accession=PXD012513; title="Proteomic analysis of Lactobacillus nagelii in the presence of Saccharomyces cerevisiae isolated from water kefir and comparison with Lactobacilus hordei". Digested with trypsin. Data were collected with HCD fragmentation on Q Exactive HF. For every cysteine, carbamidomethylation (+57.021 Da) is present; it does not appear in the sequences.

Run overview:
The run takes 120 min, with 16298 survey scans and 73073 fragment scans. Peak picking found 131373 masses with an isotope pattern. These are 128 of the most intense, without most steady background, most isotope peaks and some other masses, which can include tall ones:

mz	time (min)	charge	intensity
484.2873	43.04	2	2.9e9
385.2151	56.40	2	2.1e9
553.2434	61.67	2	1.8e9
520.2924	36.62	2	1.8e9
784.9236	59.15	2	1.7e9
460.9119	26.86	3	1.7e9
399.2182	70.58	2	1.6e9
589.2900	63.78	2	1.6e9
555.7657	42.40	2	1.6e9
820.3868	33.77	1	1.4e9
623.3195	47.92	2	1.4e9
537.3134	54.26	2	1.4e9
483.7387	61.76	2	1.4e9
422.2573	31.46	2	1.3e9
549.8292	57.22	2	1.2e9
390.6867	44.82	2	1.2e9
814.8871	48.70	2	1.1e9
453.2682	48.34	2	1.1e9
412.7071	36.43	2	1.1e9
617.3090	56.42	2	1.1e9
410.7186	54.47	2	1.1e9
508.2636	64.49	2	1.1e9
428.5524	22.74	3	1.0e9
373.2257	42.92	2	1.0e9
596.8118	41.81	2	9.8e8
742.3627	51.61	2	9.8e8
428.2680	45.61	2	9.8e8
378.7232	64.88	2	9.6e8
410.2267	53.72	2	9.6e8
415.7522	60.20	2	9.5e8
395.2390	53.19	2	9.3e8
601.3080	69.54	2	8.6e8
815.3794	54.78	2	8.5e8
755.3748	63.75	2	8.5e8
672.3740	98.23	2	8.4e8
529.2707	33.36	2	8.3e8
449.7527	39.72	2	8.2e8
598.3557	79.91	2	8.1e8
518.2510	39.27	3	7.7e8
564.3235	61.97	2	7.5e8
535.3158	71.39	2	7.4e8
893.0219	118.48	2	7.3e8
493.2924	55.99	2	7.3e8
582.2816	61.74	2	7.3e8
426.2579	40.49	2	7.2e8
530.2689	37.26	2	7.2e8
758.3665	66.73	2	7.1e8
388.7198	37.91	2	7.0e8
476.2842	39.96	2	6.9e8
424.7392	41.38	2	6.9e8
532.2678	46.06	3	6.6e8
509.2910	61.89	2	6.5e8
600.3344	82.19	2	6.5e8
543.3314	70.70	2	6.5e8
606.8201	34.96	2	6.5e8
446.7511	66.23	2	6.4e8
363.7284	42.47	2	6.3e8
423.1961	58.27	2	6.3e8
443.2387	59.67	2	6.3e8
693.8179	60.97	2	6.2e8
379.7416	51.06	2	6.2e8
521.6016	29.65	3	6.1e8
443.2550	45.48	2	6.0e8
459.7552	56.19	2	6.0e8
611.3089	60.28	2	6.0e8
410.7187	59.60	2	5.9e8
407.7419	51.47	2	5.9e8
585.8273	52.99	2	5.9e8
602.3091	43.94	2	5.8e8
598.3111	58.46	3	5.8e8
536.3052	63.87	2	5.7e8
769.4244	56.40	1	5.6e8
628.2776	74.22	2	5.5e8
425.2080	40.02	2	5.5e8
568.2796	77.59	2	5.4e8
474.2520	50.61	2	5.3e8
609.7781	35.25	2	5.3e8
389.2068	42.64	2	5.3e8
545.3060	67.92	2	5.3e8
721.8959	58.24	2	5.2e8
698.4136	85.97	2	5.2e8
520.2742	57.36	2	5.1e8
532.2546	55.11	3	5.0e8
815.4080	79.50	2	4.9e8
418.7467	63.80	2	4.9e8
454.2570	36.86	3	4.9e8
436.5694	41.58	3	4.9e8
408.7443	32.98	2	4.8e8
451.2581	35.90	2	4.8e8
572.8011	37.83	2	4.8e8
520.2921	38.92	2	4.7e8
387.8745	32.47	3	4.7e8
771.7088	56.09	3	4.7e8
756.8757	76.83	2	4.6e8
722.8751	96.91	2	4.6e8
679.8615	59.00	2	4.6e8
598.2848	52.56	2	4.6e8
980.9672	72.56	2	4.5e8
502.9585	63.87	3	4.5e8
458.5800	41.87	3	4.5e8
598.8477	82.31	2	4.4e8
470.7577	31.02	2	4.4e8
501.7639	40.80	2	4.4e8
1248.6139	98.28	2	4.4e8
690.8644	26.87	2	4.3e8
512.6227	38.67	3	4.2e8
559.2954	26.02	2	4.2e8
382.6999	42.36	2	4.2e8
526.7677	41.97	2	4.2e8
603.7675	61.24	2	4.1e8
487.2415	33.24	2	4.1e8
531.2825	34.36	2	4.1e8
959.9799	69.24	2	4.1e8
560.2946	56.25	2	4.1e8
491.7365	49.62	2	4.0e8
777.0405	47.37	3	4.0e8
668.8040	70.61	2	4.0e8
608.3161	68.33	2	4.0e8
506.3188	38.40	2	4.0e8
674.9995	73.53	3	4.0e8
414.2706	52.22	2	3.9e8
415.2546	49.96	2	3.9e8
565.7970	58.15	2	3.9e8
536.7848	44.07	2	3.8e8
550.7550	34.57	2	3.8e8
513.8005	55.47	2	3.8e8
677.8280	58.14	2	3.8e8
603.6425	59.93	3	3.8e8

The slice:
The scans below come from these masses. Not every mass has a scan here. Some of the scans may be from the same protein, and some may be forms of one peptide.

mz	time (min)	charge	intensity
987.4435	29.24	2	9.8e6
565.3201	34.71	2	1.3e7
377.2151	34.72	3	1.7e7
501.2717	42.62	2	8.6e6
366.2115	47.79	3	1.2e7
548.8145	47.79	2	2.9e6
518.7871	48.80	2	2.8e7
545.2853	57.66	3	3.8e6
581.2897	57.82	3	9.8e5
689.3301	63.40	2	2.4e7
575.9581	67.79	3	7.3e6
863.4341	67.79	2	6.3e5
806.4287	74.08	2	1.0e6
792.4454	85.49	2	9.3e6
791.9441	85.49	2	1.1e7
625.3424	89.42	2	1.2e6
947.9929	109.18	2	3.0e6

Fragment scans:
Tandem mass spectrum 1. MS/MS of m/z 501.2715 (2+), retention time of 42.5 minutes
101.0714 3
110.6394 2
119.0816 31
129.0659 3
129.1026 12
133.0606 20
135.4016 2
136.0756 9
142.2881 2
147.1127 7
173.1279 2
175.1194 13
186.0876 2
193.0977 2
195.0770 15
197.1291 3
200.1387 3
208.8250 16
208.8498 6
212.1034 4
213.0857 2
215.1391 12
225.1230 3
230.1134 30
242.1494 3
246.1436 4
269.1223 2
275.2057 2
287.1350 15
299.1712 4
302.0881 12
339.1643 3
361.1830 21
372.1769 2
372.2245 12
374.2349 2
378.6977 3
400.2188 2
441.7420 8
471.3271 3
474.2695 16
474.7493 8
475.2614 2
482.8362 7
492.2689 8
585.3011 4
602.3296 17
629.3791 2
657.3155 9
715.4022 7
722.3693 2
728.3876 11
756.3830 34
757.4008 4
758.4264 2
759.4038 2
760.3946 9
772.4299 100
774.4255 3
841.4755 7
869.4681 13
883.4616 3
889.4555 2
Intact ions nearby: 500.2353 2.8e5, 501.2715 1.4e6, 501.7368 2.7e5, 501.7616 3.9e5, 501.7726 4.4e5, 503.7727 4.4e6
Potential peptides:
1. TQGLQIGER [99%]
Source protein: Cell shape-determining protein MreB (mreB, A0A3Q8CCE8, Liquorilactobacillus hordei)
Peak annotations:
101.0714 3 Imm-Q
110.6394 2 ?
119.0816 31 ?
129.0659 3 ?
129.1026 12 ?
133.0606 20 ?
135.4016 2 ?
136.0756 9 ?
142.2881 2 ?
147.1127 7 ?
173.1279 2 ?
175.1194 13 y1
186.0876 2 internal-QG
193.0977 2 ?
195.0770 15 ?
197.1291 3 ?
200.1387 3 ?
208.8250 16 ?
208.8498 6 ?
212.1034 4 b2-H2O
213.0857 2 b2-NH3
215.1391 12 ?
225.1230 3 ?
230.1134 30 b2
242.1494 3 internal-LQ
246.1436 4 ?
269.1223 2 b3-H2O
275.2057 2 ?
287.1350 15 b3
299.1712 4 internal-QGL
302.0881 12 ?
339.1643 3 ?
361.1830 21 y3
372.1769 2 ?
372.2245 12 a4
374.2349 2 ?
378.6977 3 ?
400.2188 2 b4
441.7420 8 y8-H2O++
471.3271 3 ?
474.2695 16 y4
474.7493 8 ?
475.2614 2 ?
482.8362 7 ?
492.2689 8 parent-H2O++
585.3011 4 y5-NH3
602.3296 17 y5
629.3791 2 ?
657.3155 9 ?
715.4022 7 y6
722.3693 2 ?
728.3876 11 ?
756.3830 34 ?
757.4008 4 ?
758.4264 2 ?
759.4038 2 ?
760.3946 9 ?
772.4299 100 y7
774.4255 3 ?
841.4755 7 ?
869.4681 13 ?
883.4616 3 y8-NH3
889.4555 2 ?

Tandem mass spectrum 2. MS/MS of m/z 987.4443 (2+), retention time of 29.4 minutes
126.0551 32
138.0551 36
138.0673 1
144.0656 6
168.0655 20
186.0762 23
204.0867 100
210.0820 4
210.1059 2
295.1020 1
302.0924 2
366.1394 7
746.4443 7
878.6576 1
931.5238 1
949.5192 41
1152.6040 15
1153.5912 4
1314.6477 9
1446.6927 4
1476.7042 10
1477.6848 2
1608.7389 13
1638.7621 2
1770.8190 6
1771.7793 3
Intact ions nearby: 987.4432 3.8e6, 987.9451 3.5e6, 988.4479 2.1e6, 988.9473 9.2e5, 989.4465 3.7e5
Potential peptides: unidentified

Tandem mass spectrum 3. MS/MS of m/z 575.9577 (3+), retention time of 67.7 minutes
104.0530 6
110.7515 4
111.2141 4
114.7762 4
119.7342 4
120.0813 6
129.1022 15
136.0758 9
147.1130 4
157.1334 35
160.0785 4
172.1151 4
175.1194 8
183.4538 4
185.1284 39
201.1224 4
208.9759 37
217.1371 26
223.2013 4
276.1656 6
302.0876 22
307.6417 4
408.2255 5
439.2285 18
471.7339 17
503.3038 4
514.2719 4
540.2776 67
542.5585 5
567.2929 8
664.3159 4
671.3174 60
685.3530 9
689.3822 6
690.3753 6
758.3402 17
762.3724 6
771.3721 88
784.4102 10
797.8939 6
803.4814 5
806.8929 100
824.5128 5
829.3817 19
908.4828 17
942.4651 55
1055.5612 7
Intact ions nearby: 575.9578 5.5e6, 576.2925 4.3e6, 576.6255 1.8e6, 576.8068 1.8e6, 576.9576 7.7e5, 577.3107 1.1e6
Potential peptides:
1. IAGDRLNSDIMTYTR [99%]
Source protein: Cell shape-determining protein MreB (mreB, A0A3Q8CCE8, Liquorilactobacillus hordei)
Peak annotations:
104.0530 6 Imm-M
110.7515 4 ?
111.2141 4 ?
114.7762 4 ?
119.7342 4 ?
120.0813 6 ?
129.1022 15 ?
136.0758 9 Imm-Y
147.1130 4 ?
157.1334 35 a2
160.0785 4 ?
172.1151 4 ?
175.1194 8 y1
183.4538 4 ?
185.1284 39 b2
201.1224 4 ?
208.9759 37 ?
217.1371 26 ?
223.2013 4 ?
276.1656 6 y2
302.0876 22 ?
307.6417 4 ?
408.2255 5 ?
439.2285 18 y3
471.7339 17 b9++
503.3038 4 ?
514.2719 4 ?
540.2776 67 y4
542.5585 5 ?
567.2929 8 ?
664.3159 4 ?
671.3174 60 y5
685.3530 9 y11++
689.3822 6 ?
690.3753 6 ?
758.3402 17 ?
762.3724 6 y13-H2O++
771.3721 88 y13++
784.4102 10 y6
797.8939 6 y14-H2O++
803.4814 5 ?
806.8929 100 y14++
824.5128 5 ?
829.3817 19 ?
908.4828 17 ?
942.4651 55 b9
1055.5612 7 b10

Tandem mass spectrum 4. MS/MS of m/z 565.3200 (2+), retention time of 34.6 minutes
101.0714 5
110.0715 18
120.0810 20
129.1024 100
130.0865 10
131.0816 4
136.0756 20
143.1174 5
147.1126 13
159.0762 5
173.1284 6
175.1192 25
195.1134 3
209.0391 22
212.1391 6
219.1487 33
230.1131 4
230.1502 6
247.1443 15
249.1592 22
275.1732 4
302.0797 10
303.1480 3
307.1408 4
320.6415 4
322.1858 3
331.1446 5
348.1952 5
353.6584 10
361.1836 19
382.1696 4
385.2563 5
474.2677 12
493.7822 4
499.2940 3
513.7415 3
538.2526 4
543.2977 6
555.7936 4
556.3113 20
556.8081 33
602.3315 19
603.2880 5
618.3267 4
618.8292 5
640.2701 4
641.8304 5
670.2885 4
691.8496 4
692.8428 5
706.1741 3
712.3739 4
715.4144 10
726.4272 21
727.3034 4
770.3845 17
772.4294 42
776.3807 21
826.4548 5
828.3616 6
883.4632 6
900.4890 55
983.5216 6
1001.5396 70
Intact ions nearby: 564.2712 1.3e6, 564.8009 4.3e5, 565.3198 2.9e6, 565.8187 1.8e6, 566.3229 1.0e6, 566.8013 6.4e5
Compared with scan 1, this peptide measures about 128.10 Da heavier. The peaks in common include that scan's y1, y3, y4, y5, y6 and y7.
Potential peptides:
1. KTQGLQIGER [99%]
Source protein: Cell shape-determining protein MreB (mreB, A0A3Q8CCE8, Liquorilactobacillus hordei)
Peak annotations:
101.0714 5 Imm-Q
110.0715 18 ?
120.0810 20 ?
129.1024 100 ?
130.0865 10 ?
131.0816 4 ?
136.0756 20 ?
143.1174 5 ?
147.1126 13 ?
159.0762 5 ?
173.1284 6 ?
175.1192 25 y1
195.1134 3 ?
209.0391 22 ?
212.1391 6 b2-H2O
219.1487 33 ?
230.1131 4 ?
230.1502 6 b2
247.1443 15 ?
249.1592 22 ?
275.1732 4 ?
302.0797 10 ?
303.1480 3 ?
307.1408 4 ?
320.6415 4 ?
322.1858 3 ?
331.1446 5 ?
348.1952 5 ?
353.6584 10 ?
361.1836 19 y3
382.1696 4 ?
385.2563 5 ?
474.2677 12 y4
493.7822 4 ?
499.2940 3 ?
513.7415 3 ?
538.2526 4 ?
543.2977 6 ?
555.7936 4 ?
556.3113 20 parent-H2O++
556.8081 33 parent-NH3++
602.3315 19 y5
603.2880 5 ?
618.3267 4 ?
618.8292 5 ?
640.2701 4 ?
641.8304 5 ?
670.2885 4 ?
691.8496 4 ?
692.8428 5 ?
706.1741 3 ?
712.3739 4 ?
715.4144 10 y6
726.4272 21 ?
727.3034 4 ?
770.3845 17 ?
772.4294 42 y7
776.3807 21 ?
826.4548 5 ?
828.3616 6 ?
883.4632 6 y8-NH3
900.4890 55 y8
983.5216 6 y9-H2O
1001.5396 70 y9

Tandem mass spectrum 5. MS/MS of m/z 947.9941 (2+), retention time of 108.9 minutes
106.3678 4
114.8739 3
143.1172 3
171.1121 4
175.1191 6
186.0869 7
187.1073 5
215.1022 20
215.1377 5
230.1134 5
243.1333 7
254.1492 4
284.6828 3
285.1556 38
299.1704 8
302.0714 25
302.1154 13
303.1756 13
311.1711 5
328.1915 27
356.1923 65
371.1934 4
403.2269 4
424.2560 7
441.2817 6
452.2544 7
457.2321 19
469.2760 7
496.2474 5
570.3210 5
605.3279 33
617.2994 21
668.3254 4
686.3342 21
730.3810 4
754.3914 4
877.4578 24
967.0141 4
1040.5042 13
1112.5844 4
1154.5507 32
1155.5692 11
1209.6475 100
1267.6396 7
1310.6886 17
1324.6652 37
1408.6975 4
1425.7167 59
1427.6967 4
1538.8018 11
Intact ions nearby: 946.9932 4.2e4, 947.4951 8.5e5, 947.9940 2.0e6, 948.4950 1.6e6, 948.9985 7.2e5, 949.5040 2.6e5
Potential peptides:
1. DVLEQTPPELAADIIDR [95%]
Source protein: Cell shape-determining protein MreB (mreB, A0A3Q8CCE8, Liquorilactobacillus hordei)
Peak annotations:
106.3678 4 ?
114.8739 3 ?
143.1172 3 ?
171.1121 4 ?
175.1191 6 y1
186.0869 7 ?
187.1073 5 a2
215.1022 20 b2
215.1377 5 ?
230.1134 5 ?
243.1333 7 ?
254.1492 4 ?
284.6828 3 ?
285.1556 38 ?
299.1704 8 ?
302.0714 25 ?
302.1154 13 ?
303.1756 13 ?
311.1711 5 ?
328.1915 27 b3
356.1923 65 ?
371.1934 4 internal-LEQ
403.2269 4 y3
424.2560 7 ?
441.2817 6 ?
452.2544 7 ?
457.2321 19 b4
469.2760 7 ?
496.2474 5 ?
570.3210 5 ?
605.3279 33 y11++
617.2994 21 ?
668.3254 4 b6-H2O
686.3342 21 b6
730.3810 4 ?
754.3914 4 ?
877.4578 24 ?
967.0141 4 ?
1040.5042 13 ?
1112.5844 4 y10
1154.5507 32 ?
1155.5692 11 ?
1209.6475 100 y11
1267.6396 7 ?
1310.6886 17 y12
1324.6652 37 ?
1408.6975 4 ?
1425.7167 59 ?
1427.6967 4 ?
1538.8018 11 ?
Probably co-isolated: GINAITGLNYFINAEQR, 2+, precursor 947.49. Ions: b2 171.11, b3 285.16, y2 303.18, b4 356.19, b5 469.28, b6 570.32, y5 617.30, y6 730.38, y7 877.46, y9 1154.55, y10 1267.64, y11 1324.67, y12 1425.72, y13 1538.80

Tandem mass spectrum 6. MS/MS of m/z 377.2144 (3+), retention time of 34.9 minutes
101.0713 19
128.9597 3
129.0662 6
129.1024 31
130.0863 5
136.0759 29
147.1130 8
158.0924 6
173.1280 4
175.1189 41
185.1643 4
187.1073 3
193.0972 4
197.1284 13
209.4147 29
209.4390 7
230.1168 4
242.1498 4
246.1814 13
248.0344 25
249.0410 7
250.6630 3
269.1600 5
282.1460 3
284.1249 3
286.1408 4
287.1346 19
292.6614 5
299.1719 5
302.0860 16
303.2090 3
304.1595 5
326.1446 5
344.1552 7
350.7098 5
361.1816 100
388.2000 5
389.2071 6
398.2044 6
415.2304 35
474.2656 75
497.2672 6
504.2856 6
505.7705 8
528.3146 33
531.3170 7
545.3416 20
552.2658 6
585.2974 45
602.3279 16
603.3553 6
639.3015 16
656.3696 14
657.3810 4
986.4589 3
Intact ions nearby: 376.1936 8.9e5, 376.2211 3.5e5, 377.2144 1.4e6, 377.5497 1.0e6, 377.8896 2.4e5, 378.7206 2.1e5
The same neutral mass as scan 4, at another charge and at about the same time. Shared peaks include that scan's y1, y3, y4 and y5.
Potential peptides:
1. KTQGLQIGER [99%]
Source protein: Cell shape-determining protein MreB (mreB, A0A3Q8CCE8, Liquorilactobacillus hordei)
Peak annotations:
101.0713 19 Imm-Q
128.9597 3 ?
129.0662 6 ?
129.1024 31 ?
130.0863 5 ?
136.0759 29 ?
147.1130 8 ?
158.0924 6 y1-NH3
173.1280 4 ?
175.1189 41 y1
185.1643 4 ?
187.1073 3 ?
193.0972 4 ?
197.1284 13 ?
209.4147 29 ?
209.4390 7 ?
230.1168 4 ?
242.1498 4 internal-LQ
246.1814 13 ?
248.0344 25 ?
249.0410 7 ?
250.6630 3 ?
269.1600 5 ?
282.1460 3 ?
284.1249 3 ?
286.1408 4 ?
287.1346 19 y2-NH3
292.6614 5 y5-H2O++
299.1719 5 internal-QGL
302.0860 16 ?
303.2090 3 ?
304.1595 5 y2
326.1446 5 ?
344.1552 7 y3-NH3
350.7098 5 ?
361.1816 100 y3
388.2000 5 ?
389.2071 6 ?
398.2044 6 b4-NH3
415.2304 35 b4
474.2656 75 y4
497.2672 6 ?
504.2856 6 ?
505.7705 8 ?
528.3146 33 b5
531.3170 7 ?
545.3416 20 ?
552.2658 6 ?
585.2974 45 y5-NH3
602.3279 16 y5
603.3553 6 ?
639.3015 16 ?
656.3696 14 b6
657.3810 4 ?
986.4589 3 ?

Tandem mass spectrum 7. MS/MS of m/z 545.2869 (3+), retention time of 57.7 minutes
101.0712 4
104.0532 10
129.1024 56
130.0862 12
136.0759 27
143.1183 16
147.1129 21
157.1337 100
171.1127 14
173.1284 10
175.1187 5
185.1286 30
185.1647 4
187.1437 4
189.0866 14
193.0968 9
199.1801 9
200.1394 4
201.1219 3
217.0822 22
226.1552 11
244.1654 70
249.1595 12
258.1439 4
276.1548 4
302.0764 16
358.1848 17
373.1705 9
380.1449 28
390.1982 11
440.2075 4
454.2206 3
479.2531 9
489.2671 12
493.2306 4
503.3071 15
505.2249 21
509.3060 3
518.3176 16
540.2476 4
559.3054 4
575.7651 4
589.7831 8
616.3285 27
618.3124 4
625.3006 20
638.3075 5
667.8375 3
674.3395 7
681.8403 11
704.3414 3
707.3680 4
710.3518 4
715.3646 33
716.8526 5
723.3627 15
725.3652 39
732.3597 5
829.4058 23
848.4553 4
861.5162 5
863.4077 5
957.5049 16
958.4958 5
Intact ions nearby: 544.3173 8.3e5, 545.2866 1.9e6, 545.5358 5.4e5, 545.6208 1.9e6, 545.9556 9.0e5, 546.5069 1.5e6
Potential peptides:
1. ALSEYIKNPEVNEK [99%]
Source protein: Sodium:proton antiporter (BSQ49_08615, A0A3Q8CA12, Liquorilactobacillus hordei)
Peak annotations:
101.0712 4 ?
104.0532 10 ?
129.1024 56 y1-H2O
130.0862 12 y1-NH3
136.0759 27 Imm-Y
143.1183 16 ?
147.1129 21 y1
157.1337 100 a2
171.1127 14 ?
173.1284 10 internal-LS-CO
175.1187 5 ?
185.1286 30 b2
185.1647 4 ?
187.1437 4 ?
189.0866 14 internal-SE-CO
193.0968 9 ?
199.1801 9 ?
200.1394 4 ?
201.1219 3 internal-LS
217.0822 22 internal-SE
226.1552 11 ?
244.1654 70 a3
249.1595 12 ?
258.1439 4 y2-H2O
276.1548 4 y2
302.0764 16 ?
358.1848 17 y6++
373.1705 9 y3-NH3
380.1449 28 internal-SEY
390.1982 11 y3
440.2075 4 ?
454.2206 3 ?
479.2531 9 y8++
489.2671 12 y4
493.2306 4 internal-LSEY
503.3071 15 ?
505.2249 21 ?
509.3060 3 ?
518.3176 16 ?
540.2476 4 ?
559.3054 4 ?
575.7651 4 ?
589.7831 8 ?
616.3285 27 ?
618.3124 4 y5
625.3006 20 ?
638.3075 5 ?
667.8375 3 ?
674.3395 7 ?
681.8403 11 ?
704.3414 3 ?
707.3680 4 ?
710.3518 4 ?
715.3646 33 y6
716.8526 5 y12-NH3++
723.3627 15 ?
725.3652 39 y12++
732.3597 5 ?
829.4058 23 y7
848.4553 4 ?
861.5162 5 ?
863.4077 5 ?
957.5049 16 y8
958.4958 5 ?

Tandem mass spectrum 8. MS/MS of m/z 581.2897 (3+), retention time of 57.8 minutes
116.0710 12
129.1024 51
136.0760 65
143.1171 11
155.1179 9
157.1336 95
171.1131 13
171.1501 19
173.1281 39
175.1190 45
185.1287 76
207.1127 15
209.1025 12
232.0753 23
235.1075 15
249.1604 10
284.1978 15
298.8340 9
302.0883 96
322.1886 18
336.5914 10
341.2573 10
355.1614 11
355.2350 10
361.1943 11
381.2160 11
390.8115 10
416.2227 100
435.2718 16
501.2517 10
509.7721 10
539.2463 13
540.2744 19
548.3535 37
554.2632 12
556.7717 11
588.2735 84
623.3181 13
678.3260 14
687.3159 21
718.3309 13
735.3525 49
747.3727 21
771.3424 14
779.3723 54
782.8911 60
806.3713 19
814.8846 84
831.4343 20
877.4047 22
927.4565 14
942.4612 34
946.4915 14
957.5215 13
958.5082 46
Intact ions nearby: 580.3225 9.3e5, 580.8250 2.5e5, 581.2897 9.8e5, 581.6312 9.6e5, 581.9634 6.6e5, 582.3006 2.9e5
Against scan 3, the neutral mass is about 16.00 Da heavier. Shared peaks include scan 3's b2, b9, y1 and y4. Shifted by that mass, divided by the ion's charge: scan 3's y5 to 687.32, y13++ to 779.37, y14++ to 814.88.
Potential peptides:
1. IAGDRLNSDIM(+15.99)TYTR [90%]
Source protein: Cell shape-determining protein MreB (mreB, A0A3Q8CCE8, Liquorilactobacillus hordei)
Peak annotations:
116.0710 12 ?
129.1024 51 ?
136.0760 65 Imm-Y
143.1171 11 ?
155.1179 9 ?
157.1336 95 a2
171.1131 13 ?
171.1501 19 ?
173.1281 39 ?
175.1190 45 y1
185.1287 76 b2
207.1127 15 ?
209.1025 12 ?
232.0753 23 ?
235.1075 15 ?
249.1604 10 ?
284.1978 15 ?
298.8340 9 ?
302.0883 96 ?
322.1886 18 ?
336.5914 10 ?
341.2573 10 ?
355.1614 11 ?
355.2350 10 ?
361.1943 11 ?
381.2160 11 ?
390.8115 10 ?
416.2227 100 ?
435.2718 16 ?
501.2517 10 ?
509.7721 10 ?
539.2463 13 ?
540.2744 19 y4
548.3535 37 ?
554.2632 12 ?
556.7717 11 ?
588.2735 84 ?
623.3181 13 y5-CH4SO
678.3260 14 ?
687.3159 21 y5
718.3309 13 ?
735.3525 49 ?
747.3727 21 y13-CH4SO++
771.3424 14 ?
779.3723 54 y13++
782.8911 60 y14-CH4SO++
806.3713 19 y14-NH3++
814.8846 84 y14++
831.4343 20 ?
877.4047 22 ?
927.4565 14 ?
942.4612 34 b9
946.4915 14 ?
957.5215 13 ?
958.5082 46 ?

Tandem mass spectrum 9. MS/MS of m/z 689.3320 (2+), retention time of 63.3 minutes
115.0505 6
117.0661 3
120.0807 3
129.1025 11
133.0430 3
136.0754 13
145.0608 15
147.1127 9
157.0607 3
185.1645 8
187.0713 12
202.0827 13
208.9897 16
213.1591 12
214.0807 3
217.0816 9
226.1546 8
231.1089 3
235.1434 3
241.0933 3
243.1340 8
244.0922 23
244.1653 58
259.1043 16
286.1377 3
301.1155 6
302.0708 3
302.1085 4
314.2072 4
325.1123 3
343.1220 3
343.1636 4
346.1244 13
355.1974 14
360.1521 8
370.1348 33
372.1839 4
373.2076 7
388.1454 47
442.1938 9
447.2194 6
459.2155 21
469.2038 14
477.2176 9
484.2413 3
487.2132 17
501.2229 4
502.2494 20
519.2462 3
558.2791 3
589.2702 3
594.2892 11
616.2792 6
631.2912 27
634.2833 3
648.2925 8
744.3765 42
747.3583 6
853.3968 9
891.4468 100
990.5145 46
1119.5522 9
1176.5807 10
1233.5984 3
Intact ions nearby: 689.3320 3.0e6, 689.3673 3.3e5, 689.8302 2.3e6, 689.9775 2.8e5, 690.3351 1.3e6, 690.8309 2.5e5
Potential peptides:
1. SGGGEVFLEEEPK [99%]
Source protein: Cell shape-determining protein MreB (mreB, A0A3Q8CCE8, Liquorilactobacillus hordei)
Peak annotations:
115.0505 6 internal-GG
117.0661 3 a2
120.0807 3 Imm-F
129.1025 11 y1-H2O
133.0430 3 ?
136.0754 13 ?
145.0608 15 b2
147.1127 9 y1
157.0607 3 ?
185.1645 8 ?
187.0713 12 internal-GE
202.0827 13 b3
208.9897 16 ?
213.1591 12 ?
214.0807 3 ?
217.0816 9 ?
226.1546 8 y2-H2O
231.1089 3 a4
235.1434 3 ?
241.0933 3 b4-H2O
243.1340 8 internal-LE
244.0922 23 internal-GGE
244.1653 58 y2
259.1043 16 b4
286.1377 3 internal-GEV
301.1155 6 internal-GGGE
302.0708 3 ?
302.1085 4 ?
314.2072 4 ?
325.1123 3 ?
343.1220 3 ?
343.1636 4 internal-GGEV
346.1244 13 ?
355.1974 14 y3-H2O
360.1521 8 a5
370.1348 33 b5-H2O
372.1839 4 ?
373.2076 7 y3
388.1454 47 b5
442.1938 9 ?
447.2194 6 ?
459.2155 21 ?
469.2038 14 b6-H2O
477.2176 9 ?
484.2413 3 y4-H2O
487.2132 17 b6
501.2229 4 ?
502.2494 20 y4
519.2462 3 internal-FLEE
558.2791 3 ?
589.2702 3 ?
594.2892 11 ?
616.2792 6 ?
631.2912 27 y5
634.2833 3 b7
648.2925 8 ?
744.3765 42 y6
747.3583 6 b8
853.3968 9 ?
891.4468 100 y7
990.5145 46 y8
1119.5522 9 y9
1176.5807 10 y10
1233.5984 3 y11

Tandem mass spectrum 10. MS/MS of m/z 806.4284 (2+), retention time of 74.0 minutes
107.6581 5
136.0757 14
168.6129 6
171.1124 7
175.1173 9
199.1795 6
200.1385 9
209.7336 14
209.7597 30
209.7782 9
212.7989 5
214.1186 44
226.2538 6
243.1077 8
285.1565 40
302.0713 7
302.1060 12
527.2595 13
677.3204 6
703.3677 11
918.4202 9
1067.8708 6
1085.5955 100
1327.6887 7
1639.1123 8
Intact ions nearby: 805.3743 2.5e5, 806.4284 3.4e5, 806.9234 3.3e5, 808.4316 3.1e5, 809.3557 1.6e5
Potential peptides: none found

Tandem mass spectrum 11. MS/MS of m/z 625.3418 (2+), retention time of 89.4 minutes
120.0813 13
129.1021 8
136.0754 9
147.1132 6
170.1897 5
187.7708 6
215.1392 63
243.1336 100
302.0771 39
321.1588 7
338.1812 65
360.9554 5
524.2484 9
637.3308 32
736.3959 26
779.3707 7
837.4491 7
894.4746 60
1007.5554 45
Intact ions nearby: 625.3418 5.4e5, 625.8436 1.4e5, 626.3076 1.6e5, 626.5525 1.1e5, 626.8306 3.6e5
Potential peptides:
1. IEIGTVLADYR [99%]
Source protein: Cell shape-determining protein MreB (mreB, A0A3Q8CCE8, Liquorilactobacillus hordei)
Peak annotations:
120.0813 13 ?
129.1021 8 ?
136.0754 9 Imm-Y
147.1132 6 ?
170.1897 5 ?
187.7708 6 ?
215.1392 63 a2
243.1336 100 b2
302.0771 39 ?
321.1588 7 y2-NH3
338.1812 65 y2
360.9554 5 ?
524.2484 9 y4
637.3308 32 y5
736.3959 26 y6
779.3707 7 ?
837.4491 7 y7
894.4746 60 y8
1007.5554 45 y9

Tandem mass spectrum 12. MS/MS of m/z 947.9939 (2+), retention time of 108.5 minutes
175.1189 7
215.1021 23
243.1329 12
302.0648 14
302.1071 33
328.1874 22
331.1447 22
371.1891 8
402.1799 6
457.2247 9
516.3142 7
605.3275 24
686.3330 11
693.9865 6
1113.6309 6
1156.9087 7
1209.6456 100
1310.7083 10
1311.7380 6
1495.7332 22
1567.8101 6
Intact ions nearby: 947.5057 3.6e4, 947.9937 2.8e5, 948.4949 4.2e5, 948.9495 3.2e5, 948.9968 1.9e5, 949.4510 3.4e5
Same precursor as scan 5 and at about the same time. The peaks in common include scan 5's b2, b3, b4, b6, y1, y11, y11++ and y12.
Potential peptides:
1. DVLEQTPPELAADIIDR [90%]
Source protein: Cell shape-determining protein MreB (mreB, A0A3Q8CCE8, Liquorilactobacillus hordei)
Peak annotations:
175.1189 7 y1
215.1021 23 b2
243.1329 12 internal-LE
302.0648 14 ?
302.1071 33 ?
328.1874 22 b3
331.1447 22 ?
371.1891 8 ?
402.1799 6 ?
457.2247 9 b4
516.3142 7 y4
605.3275 24 y11++
686.3330 11 b6
693.9865 6 ?
1113.6309 6 ?
1156.9087 7 ?
1209.6456 100 y11
1310.7083 10 y12
1311.7380 6 ?
1495.7332 22 ?
1567.8101 6 y14

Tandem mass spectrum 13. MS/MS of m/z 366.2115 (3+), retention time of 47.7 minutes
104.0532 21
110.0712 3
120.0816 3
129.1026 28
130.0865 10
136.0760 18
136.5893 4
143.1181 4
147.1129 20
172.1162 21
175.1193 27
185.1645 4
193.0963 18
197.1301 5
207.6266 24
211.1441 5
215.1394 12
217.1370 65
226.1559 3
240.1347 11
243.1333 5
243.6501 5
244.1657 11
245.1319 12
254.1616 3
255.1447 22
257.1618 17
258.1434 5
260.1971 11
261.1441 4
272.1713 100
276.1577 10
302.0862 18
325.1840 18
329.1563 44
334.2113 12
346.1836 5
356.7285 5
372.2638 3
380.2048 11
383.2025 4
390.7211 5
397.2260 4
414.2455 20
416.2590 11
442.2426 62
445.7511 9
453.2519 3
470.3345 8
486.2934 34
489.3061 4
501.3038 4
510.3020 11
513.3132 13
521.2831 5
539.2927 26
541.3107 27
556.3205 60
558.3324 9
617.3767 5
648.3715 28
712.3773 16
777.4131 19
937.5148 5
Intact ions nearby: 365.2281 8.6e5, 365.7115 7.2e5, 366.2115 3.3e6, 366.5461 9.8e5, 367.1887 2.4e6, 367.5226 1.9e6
Potential peptides:
1. GRDIVNGLPR [99%]
Source protein: Cell shape-determining protein MreB (mreB, A0A3Q8CCE8, Liquorilactobacillus hordei)
Peak annotations:
104.0532 21 ?
110.0712 3 ?
120.0816 3 ?
129.1026 28 ?
130.0865 10 ?
136.0760 18 ?
136.5893 4 y2++
143.1181 4 ?
147.1129 20 ?
172.1162 21 ?
175.1193 27 y1
185.1645 4 ?
193.0963 18 ?
197.1301 5 ?
207.6266 24 ?
211.1441 5 ?
215.1394 12 ?
217.1370 65 ?
226.1559 3 ?
240.1347 11 ?
243.1333 5 ?
243.6501 5 ?
244.1657 11 ?
245.1319 12 ?
254.1616 3 y2-H2O
255.1447 22 y2-NH3
257.1618 17 ?
258.1434 5 ?
260.1971 11 ?
261.1441 4 ?
272.1713 100 y2
276.1577 10 ?
302.0862 18 ?
325.1840 18 ?
329.1563 44 b3
334.2113 12 ?
346.1836 5 ?
356.7285 5 ?
372.2638 3 ?
380.2048 11 ?
383.2025 4 ?
390.7211 5 ?
397.2260 4 ?
414.2455 20 a4
416.2590 11 ?
442.2426 62 b4
445.7511 9 ?
453.2519 3 b9-NH3++
470.3345 8 ?
486.2934 34 ?
489.3061 4 ?
501.3038 4 ?
510.3020 11 ?
513.3132 13 a5
521.2831 5 ?
539.2927 26 y5-NH3
541.3107 27 b5
556.3205 60 y5
558.3324 9 ?
617.3767 5 ?
648.3715 28 ?
712.3773 16 b7
777.4131 19 ?
937.5148 5 ?

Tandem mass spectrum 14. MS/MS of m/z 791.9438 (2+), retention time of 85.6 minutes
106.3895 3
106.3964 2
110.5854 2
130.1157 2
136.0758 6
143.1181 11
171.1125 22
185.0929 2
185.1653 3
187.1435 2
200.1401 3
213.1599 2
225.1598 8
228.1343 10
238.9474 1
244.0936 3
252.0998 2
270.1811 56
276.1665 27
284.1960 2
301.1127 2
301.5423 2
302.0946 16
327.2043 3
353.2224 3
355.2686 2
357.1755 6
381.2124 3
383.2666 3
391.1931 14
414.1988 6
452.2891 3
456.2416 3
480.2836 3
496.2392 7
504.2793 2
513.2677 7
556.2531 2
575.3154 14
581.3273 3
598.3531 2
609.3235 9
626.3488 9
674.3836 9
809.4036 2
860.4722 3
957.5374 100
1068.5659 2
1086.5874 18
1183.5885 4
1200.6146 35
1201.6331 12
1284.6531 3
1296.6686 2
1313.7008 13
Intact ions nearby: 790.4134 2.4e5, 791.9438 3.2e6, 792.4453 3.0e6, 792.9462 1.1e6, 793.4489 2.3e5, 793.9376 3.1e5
Potential peptides:
1. GIVLNEPSVVAIDTR [99%]
Source protein: Cell shape-determining protein MreB (mreB, A0A3Q8CCE8, Liquorilactobacillus hordei)
Peak annotations:
106.3895 3 ?
106.3964 2 ?
110.5854 2 ?
130.1157 2 ?
136.0758 6 ?
143.1181 11 a2
171.1125 22 b2
185.0929 2 internal-PS
185.1653 3 internal-IV-CO
187.1435 2 ?
200.1401 3 internal-LN-CO
213.1599 2 internal-IV
225.1598 8 ?
228.1343 10 internal-LN
238.9474 1 ?
244.0936 3 internal-NE
252.0998 2 ?
270.1811 56 b3
276.1665 27 y2
284.1960 2 internal-VAI
301.1127 2 ?
301.5423 2 ?
302.0946 16 ?
327.2043 3 internal-VLN
353.2224 3 ?
355.2686 2 a4
357.1755 6 internal-LNE
381.2124 3 ?
383.2666 3 b4
391.1931 14 y3
414.1988 6 ?
452.2891 3 ?
456.2416 3 internal-VLNE
480.2836 3 b5-NH3
496.2392 7 ?
504.2793 2 y4
513.2677 7 ?
556.2531 2 ?
575.3154 14 y5
581.3273 3 ?
598.3531 2 a6
609.3235 9 b6-NH3
626.3488 9 b6
674.3836 9 y6
809.4036 2 ?
860.4722 3 y8
957.5374 100 y9
1068.5659 2 y10-H2O
1086.5874 18 y10
1183.5885 4 y11-NH3
1200.6146 35 y11
1201.6331 12 ?
1284.6531 3 ?
1296.6686 2 y12-NH3
1313.7008 13 y12

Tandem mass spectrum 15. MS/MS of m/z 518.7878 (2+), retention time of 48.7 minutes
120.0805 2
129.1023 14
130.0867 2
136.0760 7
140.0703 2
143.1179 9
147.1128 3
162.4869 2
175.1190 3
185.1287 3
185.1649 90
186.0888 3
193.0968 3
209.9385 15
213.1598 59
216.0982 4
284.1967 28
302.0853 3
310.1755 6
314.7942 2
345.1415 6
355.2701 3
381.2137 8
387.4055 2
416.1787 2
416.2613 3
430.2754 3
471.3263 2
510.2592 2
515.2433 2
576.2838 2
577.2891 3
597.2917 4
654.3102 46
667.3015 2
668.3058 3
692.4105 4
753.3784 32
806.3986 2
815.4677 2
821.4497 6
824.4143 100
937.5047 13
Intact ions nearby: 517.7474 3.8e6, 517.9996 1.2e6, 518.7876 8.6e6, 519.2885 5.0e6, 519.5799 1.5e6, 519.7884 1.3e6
Potential peptides:
1. VLAVGSEAYK [99%]
Source protein: Cell shape-determining protein MreB (mreB, A0A3Q8CCE8, Liquorilactobacillus hordei)
Peak annotations:
120.0805 2 ?
129.1023 14 y1-H2O
130.0867 2 y1-NH3
136.0760 7 Imm-Y
140.0703 2 ?
143.1179 9 ?
147.1128 3 y1
162.4869 2 ?
175.1190 3 ?
185.1287 3 internal-LA
185.1649 90 a2
186.0888 3 ?
193.0968 3 ?
209.9385 15 ?
213.1598 59 b2
216.0982 4 ?
284.1967 28 b3
302.0853 3 ?
310.1755 6 y2
314.7942 2 ?
345.1415 6 ?
355.2701 3 ?
381.2137 8 y3
387.4055 2 ?
416.1787 2 ?
416.2613 3 ?
430.2754 3 ?
471.3263 2 ?
510.2592 2 y4
515.2433 2 ?
576.2838 2 ?
577.2891 3 ?
597.2917 4 y5
654.3102 46 y6
667.3015 2 ?
668.3058 3 ?
692.4105 4 ?
753.3784 32 y7
806.3986 2 y8-H2O
815.4677 2 ?
821.4497 6 ?
824.4143 100 y8
937.5047 13 y9
Probably co-isolated: SQEYVLAAR, 2+, precursor 518.77. Ions: y1 175.12, b2 216.10, b3 345.14, y4 430.28, y6 692.41, y7 821.45

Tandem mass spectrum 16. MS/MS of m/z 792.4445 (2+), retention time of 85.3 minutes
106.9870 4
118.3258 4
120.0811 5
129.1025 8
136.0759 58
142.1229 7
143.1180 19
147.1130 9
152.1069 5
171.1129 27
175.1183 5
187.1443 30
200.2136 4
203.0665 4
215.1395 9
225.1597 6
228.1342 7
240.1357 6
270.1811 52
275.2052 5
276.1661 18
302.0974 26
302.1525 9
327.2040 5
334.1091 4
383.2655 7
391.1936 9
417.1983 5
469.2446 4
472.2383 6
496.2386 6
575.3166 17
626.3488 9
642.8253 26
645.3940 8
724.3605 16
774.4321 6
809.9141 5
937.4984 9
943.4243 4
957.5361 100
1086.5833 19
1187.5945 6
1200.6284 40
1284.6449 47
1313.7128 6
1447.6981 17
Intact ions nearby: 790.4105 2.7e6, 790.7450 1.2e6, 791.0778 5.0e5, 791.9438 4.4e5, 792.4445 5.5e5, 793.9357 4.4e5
Potential peptides:
1. GIVLNEPSVVAIDTR selected as M+1 [99%]
Source protein: Cell shape-determining protein MreB (mreB, A0A3Q8CCE8, Liquorilactobacillus hordei)
Peak annotations:
106.9870 4 ?
118.3258 4 ?
120.0811 5 ?
129.1025 8 ?
136.0759 58 ?
142.1229 7 ?
143.1180 19 a2
147.1130 9 ?
152.1069 5 ?
171.1129 27 b2
175.1183 5 y1
187.1443 30 ?
200.2136 4 ?
203.0665 4 ?
215.1395 9 ?
225.1597 6 ?
228.1342 7 internal-LN
240.1357 6 ?
270.1811 52 b3
275.2052 5 ?
276.1661 18 y2
302.0974 26 ?
302.1525 9 ?
327.2040 5 internal-VLN
334.1091 4 ?
383.2655 7 b4
391.1936 9 y3
417.1983 5 ?
469.2446 4 ?
472.2383 6 ?
496.2386 6 ?
575.3166 17 y5
626.3488 9 b6
642.8253 26 ?
645.3940 8 ?
724.3605 16 ?
774.4321 6 ?
809.9141 5 ?
937.4984 9 ?
943.4243 4 ?
957.5361 100 y9
1086.5833 19 y10
1187.5945 6 ?
1200.6284 40 y11
1284.6449 47 ?
1313.7128 6 y12
1447.6981 17 ?

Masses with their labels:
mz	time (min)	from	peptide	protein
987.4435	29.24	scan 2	not assigned	-
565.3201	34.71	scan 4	KTQGLQIGER	mreB
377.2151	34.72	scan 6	KTQGLQIGER	mreB
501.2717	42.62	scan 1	TQGLQIGER	mreB
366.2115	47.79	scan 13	GRDIVNGLPR	mreB
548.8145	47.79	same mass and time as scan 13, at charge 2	GRDIVNGLPR	mreB
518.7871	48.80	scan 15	VLAVGSEAYK	mreB
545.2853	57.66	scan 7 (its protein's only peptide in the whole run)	ALSEYIKNPEVNEK	Sodium:proton antiporter (A0A3Q8CA12) (rests on one peptide)
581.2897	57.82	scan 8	IAGDRLNSDIM(+15.99)TYTR	mreB
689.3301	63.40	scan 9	SGGGEVFLEEEPK	mreB
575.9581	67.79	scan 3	IAGDRLNSDIMTYTR	mreB
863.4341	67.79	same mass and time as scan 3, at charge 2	IAGDRLNSDIMTYTR	mreB
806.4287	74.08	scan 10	not assigned	-
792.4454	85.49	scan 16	GIVLNEPSVVAIDTR selected as M+1	mreB
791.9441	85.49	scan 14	GIVLNEPSVVAIDTR	mreB
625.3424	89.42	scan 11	IEIGTVLADYR	mreB
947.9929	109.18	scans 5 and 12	DVLEQTPPELAADIIDR	mreB

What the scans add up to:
- Scans 1, 3, 4, 5, 6, 8, 9, 11, 12, 13, 14, 15 and 16: 9 peptides of Cell shape-determining protein MreB (mreB, A0A3Q8CCE8, Liquorilactobacillus hordei). These scans cover residues 22-36, 40-49, 120-132, 176-200, 207-217, 225-234 and 260-276 of its 328 residues.